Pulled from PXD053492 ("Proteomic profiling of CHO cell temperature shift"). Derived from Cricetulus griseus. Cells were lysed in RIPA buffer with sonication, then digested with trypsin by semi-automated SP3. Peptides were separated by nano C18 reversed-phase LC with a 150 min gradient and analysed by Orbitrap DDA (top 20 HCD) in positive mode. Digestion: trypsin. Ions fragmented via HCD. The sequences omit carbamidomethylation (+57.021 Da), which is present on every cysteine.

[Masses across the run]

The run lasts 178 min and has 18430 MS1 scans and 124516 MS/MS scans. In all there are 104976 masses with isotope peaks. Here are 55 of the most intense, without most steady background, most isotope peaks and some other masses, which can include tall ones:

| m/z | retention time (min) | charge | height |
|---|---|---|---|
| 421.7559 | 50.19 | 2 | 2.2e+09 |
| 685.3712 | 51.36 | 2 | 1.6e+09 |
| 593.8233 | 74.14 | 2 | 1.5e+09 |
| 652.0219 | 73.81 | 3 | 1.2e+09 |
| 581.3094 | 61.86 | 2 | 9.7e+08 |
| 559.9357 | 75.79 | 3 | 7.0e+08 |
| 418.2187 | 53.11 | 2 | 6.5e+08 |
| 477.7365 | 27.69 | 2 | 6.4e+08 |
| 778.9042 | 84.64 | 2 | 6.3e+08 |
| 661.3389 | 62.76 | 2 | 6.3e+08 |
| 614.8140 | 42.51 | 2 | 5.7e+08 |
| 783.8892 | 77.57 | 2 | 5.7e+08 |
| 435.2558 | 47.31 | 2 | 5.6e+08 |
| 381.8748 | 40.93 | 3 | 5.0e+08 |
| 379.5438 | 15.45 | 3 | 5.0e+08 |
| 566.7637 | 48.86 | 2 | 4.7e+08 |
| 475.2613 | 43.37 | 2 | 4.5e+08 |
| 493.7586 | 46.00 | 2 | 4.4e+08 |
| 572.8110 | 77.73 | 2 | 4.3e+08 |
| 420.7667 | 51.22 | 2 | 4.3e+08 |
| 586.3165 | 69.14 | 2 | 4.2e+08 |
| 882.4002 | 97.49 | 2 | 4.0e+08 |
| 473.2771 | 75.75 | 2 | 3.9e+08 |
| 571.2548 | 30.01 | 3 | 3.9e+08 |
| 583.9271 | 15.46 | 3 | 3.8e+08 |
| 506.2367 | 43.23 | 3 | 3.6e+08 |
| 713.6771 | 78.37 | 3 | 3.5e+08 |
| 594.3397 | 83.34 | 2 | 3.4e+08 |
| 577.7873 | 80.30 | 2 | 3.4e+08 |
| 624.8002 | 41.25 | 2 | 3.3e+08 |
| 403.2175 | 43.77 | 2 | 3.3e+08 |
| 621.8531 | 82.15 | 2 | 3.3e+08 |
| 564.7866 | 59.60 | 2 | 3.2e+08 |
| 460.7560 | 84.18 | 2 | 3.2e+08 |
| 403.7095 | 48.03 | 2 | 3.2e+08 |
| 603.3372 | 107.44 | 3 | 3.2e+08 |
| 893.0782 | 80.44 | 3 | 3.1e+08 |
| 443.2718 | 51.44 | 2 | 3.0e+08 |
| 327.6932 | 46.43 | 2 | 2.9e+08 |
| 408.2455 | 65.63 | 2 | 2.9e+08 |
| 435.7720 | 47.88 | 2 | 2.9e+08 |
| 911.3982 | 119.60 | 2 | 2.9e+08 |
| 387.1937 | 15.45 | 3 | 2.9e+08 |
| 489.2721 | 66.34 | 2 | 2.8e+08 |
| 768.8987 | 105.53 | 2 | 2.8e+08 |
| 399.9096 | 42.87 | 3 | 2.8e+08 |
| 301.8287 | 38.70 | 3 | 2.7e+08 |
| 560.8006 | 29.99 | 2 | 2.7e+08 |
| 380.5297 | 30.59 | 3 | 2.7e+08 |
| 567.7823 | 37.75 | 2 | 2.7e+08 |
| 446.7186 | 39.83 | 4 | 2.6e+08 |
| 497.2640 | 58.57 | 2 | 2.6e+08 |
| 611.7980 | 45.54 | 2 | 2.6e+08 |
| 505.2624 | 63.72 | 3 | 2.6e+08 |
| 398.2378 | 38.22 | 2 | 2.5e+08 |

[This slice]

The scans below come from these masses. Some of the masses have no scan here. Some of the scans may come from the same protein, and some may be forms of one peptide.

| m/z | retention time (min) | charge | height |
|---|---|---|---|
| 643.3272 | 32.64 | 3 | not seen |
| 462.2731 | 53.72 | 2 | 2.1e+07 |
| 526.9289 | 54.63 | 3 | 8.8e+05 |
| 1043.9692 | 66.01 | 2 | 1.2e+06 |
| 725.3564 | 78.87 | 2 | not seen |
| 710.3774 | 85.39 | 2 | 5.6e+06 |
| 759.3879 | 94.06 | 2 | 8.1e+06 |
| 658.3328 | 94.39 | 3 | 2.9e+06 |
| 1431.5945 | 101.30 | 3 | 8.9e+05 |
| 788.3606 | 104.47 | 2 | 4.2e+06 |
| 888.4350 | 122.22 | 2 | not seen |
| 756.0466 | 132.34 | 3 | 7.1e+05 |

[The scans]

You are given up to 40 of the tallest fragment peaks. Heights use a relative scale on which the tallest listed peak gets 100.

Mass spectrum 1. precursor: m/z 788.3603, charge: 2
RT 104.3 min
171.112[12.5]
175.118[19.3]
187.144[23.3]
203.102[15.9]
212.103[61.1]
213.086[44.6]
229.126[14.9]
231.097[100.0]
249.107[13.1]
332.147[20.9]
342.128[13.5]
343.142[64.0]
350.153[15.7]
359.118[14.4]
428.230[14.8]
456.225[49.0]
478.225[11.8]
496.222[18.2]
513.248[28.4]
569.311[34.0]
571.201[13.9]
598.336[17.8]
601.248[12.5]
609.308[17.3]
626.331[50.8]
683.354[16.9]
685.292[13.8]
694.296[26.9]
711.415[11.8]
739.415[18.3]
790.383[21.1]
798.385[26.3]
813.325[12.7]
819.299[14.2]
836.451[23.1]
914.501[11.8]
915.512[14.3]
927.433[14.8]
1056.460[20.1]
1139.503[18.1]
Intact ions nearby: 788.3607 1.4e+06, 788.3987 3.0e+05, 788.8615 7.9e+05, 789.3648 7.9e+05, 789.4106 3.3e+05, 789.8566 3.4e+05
Putative IDs:
1) GIPNMLLNDEETET 90%
From: Multifunctional methyltransferase subunit TRM112-like protein (Trmt112, A0A9J7JLJ3)
Fragment ions:
249.107 → y(2)
350.153 → y(3)
171.112 → b(2)
513.248 → b(5)
626.331 → b(6)
739.415 → b(7)
231.097 → y(2)-18
332.147 → y(3)-18
819.299 → y(7)-18
496.222 → b(5)-17
609.308 → b(6)-17
598.336 → a(6)
711.415 → a(7)
343.142 → PNM internal
359.118 → NDE internal
456.225 → IPNM internal
569.311 → PNMLL internal
683.354 → PNMLLN internal

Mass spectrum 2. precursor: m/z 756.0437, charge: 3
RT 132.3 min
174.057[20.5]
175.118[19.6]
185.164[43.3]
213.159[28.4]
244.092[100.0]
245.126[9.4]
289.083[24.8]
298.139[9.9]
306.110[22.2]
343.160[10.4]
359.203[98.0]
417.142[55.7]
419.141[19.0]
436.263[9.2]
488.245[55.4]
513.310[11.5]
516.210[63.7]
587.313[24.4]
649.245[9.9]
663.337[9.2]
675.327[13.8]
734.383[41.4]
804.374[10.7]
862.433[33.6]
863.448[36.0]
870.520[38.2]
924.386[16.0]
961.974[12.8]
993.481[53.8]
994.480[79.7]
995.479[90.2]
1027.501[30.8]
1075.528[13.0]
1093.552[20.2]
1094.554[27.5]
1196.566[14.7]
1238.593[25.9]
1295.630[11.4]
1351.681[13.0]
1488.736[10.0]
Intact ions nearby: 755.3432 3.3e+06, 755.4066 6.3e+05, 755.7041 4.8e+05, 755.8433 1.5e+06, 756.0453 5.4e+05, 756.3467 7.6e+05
Putative IDs:
1) LVMASLYHIYSALEEEIER 90%
From: Heme oxygenase (Hmox1, G3IAI6)
Fragment ions:
175.118 → y(1)
675.327 → y(5)
804.374 → y(6)
1075.528 → y(9)
1238.593 → y(10)
1351.681 → y(11)
1488.736 → y(12)
961.974 → y(16)^2
1027.501 → y(17)^2
213.159 → b(2)
587.313 → b(10)-18^2
185.164 → a(2)

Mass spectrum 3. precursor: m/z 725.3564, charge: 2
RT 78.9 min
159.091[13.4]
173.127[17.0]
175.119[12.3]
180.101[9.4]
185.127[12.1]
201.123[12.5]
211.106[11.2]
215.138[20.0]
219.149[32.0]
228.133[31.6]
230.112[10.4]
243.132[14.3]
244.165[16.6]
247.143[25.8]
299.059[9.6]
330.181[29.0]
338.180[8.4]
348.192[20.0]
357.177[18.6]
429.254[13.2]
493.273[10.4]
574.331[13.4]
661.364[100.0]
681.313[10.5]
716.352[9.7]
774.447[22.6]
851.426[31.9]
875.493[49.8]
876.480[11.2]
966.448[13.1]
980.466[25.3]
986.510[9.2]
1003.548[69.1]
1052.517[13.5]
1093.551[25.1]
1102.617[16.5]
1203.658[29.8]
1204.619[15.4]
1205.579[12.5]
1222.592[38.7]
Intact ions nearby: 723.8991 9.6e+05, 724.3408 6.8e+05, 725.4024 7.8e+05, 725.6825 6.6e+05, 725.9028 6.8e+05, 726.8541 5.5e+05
Putative IDs:
1) VQELEGLDVEYR 90%
From: CAP-GLY domain containing linker protein 2 (Clip2, A0A8C2M1F0)
Fragment ions:
175.119 → y(1)
338.180 → y(2)
681.313 → y(5)
851.426 → y(7)
980.466 → y(8)
1093.551 → y(9)
1222.592 → y(10)
228.133 → b(2)
357.177 → b(3)
1205.579 → y(10)-17
211.106 → b(2)-17
716.352 → parent-18^2
Likely interfering peptide: FVTVQTISGTGALR, 2+, precursor 725.40. Ions: b(2) 247.143, b(3) 348.192, y(6) 574.331, y(7) 661.364, y(8) 774.447, y(9) 875.493, b(8) 876.480, y(10) 1003.548, y(11) 1102.617

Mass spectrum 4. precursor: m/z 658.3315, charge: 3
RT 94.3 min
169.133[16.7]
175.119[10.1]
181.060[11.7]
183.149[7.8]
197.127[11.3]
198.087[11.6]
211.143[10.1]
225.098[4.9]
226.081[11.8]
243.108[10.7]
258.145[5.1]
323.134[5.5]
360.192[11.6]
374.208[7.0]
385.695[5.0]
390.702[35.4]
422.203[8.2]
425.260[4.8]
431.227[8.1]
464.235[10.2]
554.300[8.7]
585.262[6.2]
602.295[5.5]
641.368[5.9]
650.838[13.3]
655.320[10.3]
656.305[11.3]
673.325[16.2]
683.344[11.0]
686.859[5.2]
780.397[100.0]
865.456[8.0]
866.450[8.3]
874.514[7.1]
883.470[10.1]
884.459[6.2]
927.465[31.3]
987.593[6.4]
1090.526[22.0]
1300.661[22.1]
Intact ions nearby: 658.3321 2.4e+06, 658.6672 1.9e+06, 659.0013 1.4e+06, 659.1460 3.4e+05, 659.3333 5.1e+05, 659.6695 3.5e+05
Putative IDs:
1) QNPVYAPLYFPEELHR 99%
From: Heme oxygenase (Hmox1, G3IAI6)
Fragment ions:
175.119 → y(1)
425.260 → y(3)
554.300 → y(4)
683.344 → y(5)
780.397 → y(6)
390.702 → y(6)^2
927.465 → y(7)
464.235 → y(7)^2
1090.526 → y(8)
1300.661 → y(10)
650.838 → y(10)^2
243.108 → b(2)
602.295 → b(5)
673.325 → b(6)
883.470 → b(8)
225.098 → b(2)-18
226.081 → b(2)-17
323.134 → b(3)-17
422.203 → b(4)-17
585.262 → b(5)-17
655.320 → b(6)-18
656.305 → b(6)-17
865.456 → b(8)-18
169.133 → PV-28 internal
183.149 → PL-28 internal
197.127 → PV internal
211.143 → PL internal
360.192 → PVY internal
374.208 → PLY internal
431.227 → PVYA internal

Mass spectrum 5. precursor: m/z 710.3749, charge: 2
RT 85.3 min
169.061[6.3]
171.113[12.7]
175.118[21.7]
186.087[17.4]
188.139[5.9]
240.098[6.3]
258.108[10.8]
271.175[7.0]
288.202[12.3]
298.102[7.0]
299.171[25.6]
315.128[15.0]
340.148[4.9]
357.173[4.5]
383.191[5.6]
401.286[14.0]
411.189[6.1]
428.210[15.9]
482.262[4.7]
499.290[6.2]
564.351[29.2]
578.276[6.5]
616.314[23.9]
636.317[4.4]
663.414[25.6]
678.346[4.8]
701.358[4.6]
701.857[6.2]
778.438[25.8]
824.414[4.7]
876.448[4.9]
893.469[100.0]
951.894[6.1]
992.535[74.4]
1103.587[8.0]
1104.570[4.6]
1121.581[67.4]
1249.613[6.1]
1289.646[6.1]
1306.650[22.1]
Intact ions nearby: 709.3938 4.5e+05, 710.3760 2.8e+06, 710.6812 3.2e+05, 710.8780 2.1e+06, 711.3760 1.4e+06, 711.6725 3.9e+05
Putative IDs:
1) LGQEVDDVYLIR 99%
From: G-rich sequence factor 1 (Grsf1, A0A8C2MPR8)
Fragment ions:
175.118 → y(1)
288.202 → y(2)
401.286 → y(3)
564.351 → y(4)
663.414 → y(5)
778.438 → y(6)
893.469 → y(7)
992.535 → y(8)
1121.581 → y(9)
1306.650 → y(11)
171.113 → b(2)
299.171 → b(3)
428.210 → b(4)
876.448 → y(7)-17
1103.587 → y(9)-18
1104.570 → y(9)-17
616.314 → y(10)-18^2
1289.646 → y(11)-17
411.189 → b(4)-17
271.175 → a(3)
701.857 → parent-17^2
186.087 → GQ internal
240.098 → QE-18 internal
258.108 → QE internal
315.128 → GQE internal
357.173 → QEV internal

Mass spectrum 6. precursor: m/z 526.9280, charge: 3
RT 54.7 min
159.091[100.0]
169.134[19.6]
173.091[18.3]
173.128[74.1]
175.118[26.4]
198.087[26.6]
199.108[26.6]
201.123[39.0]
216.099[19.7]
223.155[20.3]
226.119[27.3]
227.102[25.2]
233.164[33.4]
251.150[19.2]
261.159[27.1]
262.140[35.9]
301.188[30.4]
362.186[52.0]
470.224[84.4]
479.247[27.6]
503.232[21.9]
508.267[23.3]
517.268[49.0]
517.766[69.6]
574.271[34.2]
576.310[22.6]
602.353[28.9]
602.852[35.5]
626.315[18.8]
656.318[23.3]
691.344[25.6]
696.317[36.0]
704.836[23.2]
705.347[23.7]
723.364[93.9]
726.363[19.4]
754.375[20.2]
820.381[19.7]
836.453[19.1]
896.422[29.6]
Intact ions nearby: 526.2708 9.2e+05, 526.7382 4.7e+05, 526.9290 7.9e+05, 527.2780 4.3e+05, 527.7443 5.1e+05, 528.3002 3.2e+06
Putative IDs:
1) GLPEQLQEHAVDDK 60%
From: Scaffold attachment factor B1 isoform X2 (Safb, A0A9J7FZ43), if the peptide is right
Fragment ions:
262.140 → y(2)
656.318 → y(11)^2
704.836 → y(12)^2
696.317 → y(12)-17^2
Likely interfering peptide: QSLPFSTSGK, 2+, precursor 526.27. Ions: b(2) 216.099, y(5) 479.247, y(6) 626.315, y(7) 723.364, y(8) 836.453

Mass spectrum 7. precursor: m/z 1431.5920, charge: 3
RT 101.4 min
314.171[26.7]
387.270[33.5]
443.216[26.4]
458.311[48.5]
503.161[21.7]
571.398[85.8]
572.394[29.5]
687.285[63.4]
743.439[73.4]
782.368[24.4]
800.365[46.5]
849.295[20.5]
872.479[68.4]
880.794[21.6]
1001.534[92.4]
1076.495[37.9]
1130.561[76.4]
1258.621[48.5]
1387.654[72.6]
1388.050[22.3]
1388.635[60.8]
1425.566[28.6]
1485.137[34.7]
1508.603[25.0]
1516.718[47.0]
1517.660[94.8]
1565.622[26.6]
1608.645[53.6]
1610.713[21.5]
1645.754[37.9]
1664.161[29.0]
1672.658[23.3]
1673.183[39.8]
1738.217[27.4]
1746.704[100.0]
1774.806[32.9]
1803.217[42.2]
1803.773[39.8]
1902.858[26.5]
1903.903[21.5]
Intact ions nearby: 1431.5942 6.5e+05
Putative IDs:
1) LAEEEDLFESCGHPEEEEEEEQ[Deamidated]EEEQEEEGDLALVR isolated at M+1 80%
2) LAEEEDLFESCGHPEEEEEEEQEEEQEEEGDLALVR isolated at M+2 5%
Deamidation and a 13C precursor both add about 1 Da.
From: Scaffold attachment factor B1 isoform X2 (Safb, A0A9J7FZ43)
Fragment ions for the first candidate:
387.270 → y(3)
458.311 → y(4)
571.398 → y(5)
743.439 → y(7)
872.479 → y(8)
1001.534 → y(9)
1130.561 → y(10)
1258.621 → y(11)
1387.654 → y(12)
1516.718 → y(13)
1645.754 → y(14)
1774.806 → y(15)
1485.137 → y(25)^2
1608.645 → y(27)^2
1673.183 → y(28)^2
1746.704 → y(29)^2
1803.217 → y(30)^2
314.171 → b(3)
443.216 → b(4)
687.285 → b(6)
800.365 → b(7)
1076.495 → b(9)
1664.161 → y(28)-18^2
1738.217 → y(29)-17^2
782.368 → b(7)-18
1425.566 → parent-17^3
503.161 → EEED internal

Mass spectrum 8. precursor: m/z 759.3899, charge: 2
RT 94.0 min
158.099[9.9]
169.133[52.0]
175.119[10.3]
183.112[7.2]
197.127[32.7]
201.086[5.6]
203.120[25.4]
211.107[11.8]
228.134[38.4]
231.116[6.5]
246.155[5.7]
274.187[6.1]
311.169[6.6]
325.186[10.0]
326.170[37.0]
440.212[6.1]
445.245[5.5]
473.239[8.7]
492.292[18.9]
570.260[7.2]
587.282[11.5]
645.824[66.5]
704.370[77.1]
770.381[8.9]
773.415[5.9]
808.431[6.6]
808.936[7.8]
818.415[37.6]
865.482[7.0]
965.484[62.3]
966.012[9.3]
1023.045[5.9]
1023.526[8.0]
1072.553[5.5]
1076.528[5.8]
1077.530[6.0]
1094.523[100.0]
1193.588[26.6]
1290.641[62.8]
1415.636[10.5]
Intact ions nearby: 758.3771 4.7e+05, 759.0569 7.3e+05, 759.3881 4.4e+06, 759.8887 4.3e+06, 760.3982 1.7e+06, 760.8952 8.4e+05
Putative IDs:
1) INPVEFNPDFVAR 99%
From: Multifunctional methyltransferase subunit TRM112-like protein (Trmt112, A0A9J7JLJ3)
Fragment ions:
175.119 → y(1)
246.155 → y(2)
492.292 → y(4)
704.370 → y(6)
818.415 → y(7)
965.484 → y(8)
1094.523 → y(9)
1193.588 → y(10)
1290.641 → y(11)
645.824 → y(11)^2
228.134 → b(2)
325.186 → b(3)
211.107 → b(2)-17
169.133 → PV-28 internal
197.127 → PV internal
311.169 → NPV internal
326.170 → PVE internal
440.212 → NPVE internal
473.239 → PVEF internal
587.282 → PVEFN internal

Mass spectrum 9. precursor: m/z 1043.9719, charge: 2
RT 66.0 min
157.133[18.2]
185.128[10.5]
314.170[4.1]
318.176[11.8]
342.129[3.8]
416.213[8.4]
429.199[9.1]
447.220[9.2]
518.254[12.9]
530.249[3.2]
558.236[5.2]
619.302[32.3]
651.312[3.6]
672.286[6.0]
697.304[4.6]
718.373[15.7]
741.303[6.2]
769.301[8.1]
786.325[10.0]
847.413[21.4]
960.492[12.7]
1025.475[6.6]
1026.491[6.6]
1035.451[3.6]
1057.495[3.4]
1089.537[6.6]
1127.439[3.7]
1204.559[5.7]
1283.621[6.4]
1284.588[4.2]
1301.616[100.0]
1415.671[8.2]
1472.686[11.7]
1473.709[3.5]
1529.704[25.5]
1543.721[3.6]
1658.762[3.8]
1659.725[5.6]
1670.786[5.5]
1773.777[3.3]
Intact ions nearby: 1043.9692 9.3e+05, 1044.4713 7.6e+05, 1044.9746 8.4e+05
Putative IDs:
1) AIEDEGGNPDEIEVTAEGNK 99%
From: Scaffold attachment factor B1 isoform X2 (Safb, A0A9J7FZ43)
Fragment ions:
318.176 → y(3)
447.220 → y(4)
518.254 → y(5)
619.302 → y(6)
718.373 → y(7)
847.413 → y(8)
960.492 → y(9)
1089.537 → y(10)
1204.559 → y(11)
1301.616 → y(12)
651.312 → y(12)^2
1415.671 → y(13)
1472.686 → y(14)
1529.704 → y(15)
1658.762 → y(16)
1773.777 → y(17)
185.128 → b(2)
314.170 → b(3)
429.199 → b(4)
558.236 → b(5)
672.286 → b(7)
786.325 → b(8)
1127.439 → b(11)
1283.621 → y(12)-18
1284.588 → y(12)-17
769.301 → b(8)-17
157.133 → a(2)
1035.451 → parent-17^2
342.129 → PDE internal

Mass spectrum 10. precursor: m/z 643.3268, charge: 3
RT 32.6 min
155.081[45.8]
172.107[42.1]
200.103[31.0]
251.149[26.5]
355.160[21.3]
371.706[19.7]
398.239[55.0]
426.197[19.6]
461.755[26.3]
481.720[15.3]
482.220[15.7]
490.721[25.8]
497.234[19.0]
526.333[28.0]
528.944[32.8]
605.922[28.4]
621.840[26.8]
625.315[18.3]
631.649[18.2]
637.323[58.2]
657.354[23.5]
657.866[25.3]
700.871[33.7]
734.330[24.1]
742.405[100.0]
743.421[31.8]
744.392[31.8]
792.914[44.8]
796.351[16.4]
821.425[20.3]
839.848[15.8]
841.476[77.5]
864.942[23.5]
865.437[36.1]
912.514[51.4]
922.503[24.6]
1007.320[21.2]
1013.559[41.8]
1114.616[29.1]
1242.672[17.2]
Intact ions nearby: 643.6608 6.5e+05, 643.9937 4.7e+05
Putative IDs:
1) QASGPSSAGATTAVSEKPGPK 99%
From: CAP-GLY domain containing linker protein 2 (Clip2, A0A8C2M1F0)
Fragment ions:
398.239 → y(4)
526.333 → y(5)
742.405 → y(7)
371.706 → y(7)^2
841.476 → y(8)
912.514 → y(9)
1013.559 → y(10)
1114.616 → y(11)
1242.672 → y(13)
621.840 → y(13)^2
657.354 → y(14)^2
700.871 → y(15)^2
744.392 → y(16)^2
792.914 → y(17)^2
821.425 → y(18)^2
864.942 → y(19)^2
200.103 → b(2)
796.351 → b(10)-18
172.107 → a(2)
637.323 → parent-18^3
155.081 → GP internal
865.437 → y(19)^2 iso1

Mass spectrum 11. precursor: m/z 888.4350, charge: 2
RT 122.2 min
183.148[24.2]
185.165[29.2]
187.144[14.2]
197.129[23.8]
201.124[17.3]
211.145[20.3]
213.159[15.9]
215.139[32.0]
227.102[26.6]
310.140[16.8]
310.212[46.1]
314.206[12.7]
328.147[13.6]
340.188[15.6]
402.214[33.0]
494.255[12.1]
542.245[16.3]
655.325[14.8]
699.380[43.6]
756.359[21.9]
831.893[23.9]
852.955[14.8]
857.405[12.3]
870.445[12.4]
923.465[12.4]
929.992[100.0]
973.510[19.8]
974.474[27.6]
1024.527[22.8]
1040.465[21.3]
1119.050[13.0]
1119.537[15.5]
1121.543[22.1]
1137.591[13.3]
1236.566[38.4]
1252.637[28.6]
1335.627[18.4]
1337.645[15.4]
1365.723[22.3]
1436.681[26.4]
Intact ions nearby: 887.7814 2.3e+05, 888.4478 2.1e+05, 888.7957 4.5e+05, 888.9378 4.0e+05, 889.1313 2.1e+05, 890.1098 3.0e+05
Putative IDs:
1) LPETVDFGSMPSLHFV 99%
From: G-rich sequence factor 1 (Grsf1, A0A8C2MPR8)
Fragment ions:
402.214 → y(3)
699.380 → y(6)
974.474 → y(9)
1121.543 → y(10)
1236.566 → y(11)
1335.627 → y(12)
1436.681 → y(13)
831.893 → y(15)^2
211.145 → b(2)
340.188 → b(3)
655.325 → b(6)
756.359 → b(14)^2
183.148 → a(2)
310.140 → PET-18 internal
328.147 → PET internal
542.245 → PETVD internal

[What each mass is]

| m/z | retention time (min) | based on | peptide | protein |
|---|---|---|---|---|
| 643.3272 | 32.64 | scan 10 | QASGPSSAGATTAVSEKPGPK | Clip2 |
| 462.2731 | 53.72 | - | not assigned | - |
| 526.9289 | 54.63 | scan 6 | GLPEQLQEHAVDDK (uncertain) | Safb, if the peptide is right |
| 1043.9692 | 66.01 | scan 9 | AIEDEGGNPDEIEVTAEGNK | Safb |
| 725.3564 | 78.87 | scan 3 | VQELEGLDVEYR | Clip2 |
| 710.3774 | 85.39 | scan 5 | LGQEVDDVYLIR | Grsf1 |
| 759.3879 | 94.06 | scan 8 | INPVEFNPDFVAR | Trmt112 |
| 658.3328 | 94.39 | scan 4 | QNPVYAPLYFPEELHR | Hmox1 |
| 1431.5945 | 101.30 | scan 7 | LAEEEDLFESCGHPEEEEEEEQ[Deamidated]EEEQEEEGDLALVR isolated at M+1 (uncertain) | Safb |
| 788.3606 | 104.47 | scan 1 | GIPNMLLNDEETET | Trmt112 |
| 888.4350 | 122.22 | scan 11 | LPETVDFGSMPSLHFV | Grsf1 |
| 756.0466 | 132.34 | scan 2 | LVMASLYHIYSALEEEIER | Hmox1 |

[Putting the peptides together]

- Scans 1 and 8: 2 peptides of Multifunctional methyltransferase subunit TRM112-like protein (Trmt112, A0A9J7JLJ3). These scans cover residues 50-62 and 130-143 of its 143 residues.
- Scans 2 and 4: 2 peptides of Heme oxygenase (Hmox1, G3IAI6). These scans cover residues 50-68 and 71-86 of its 290 residues.
- Scans 3 and 10: 2 peptides of CAP-GLY domain containing linker protein 2 (Clip2, A0A8C2M1F0). These scans cover residues 48-68 and 733-744 of its 1047 residues.
- Scans 5 and 11: 2 peptides of G-rich sequence factor 1 (Grsf1, A0A8C2MPR8). These scans cover residues 141-152 and 399-414 of its 491 residues.
- Scans 7 and 9: 2 peptides of Scaffold attachment factor B1 isoform X2 (Safb, A0A9J7FZ43). These scans cover residues 64-83 and 254-289 of its 938 residues. Scan 6 may belong here too.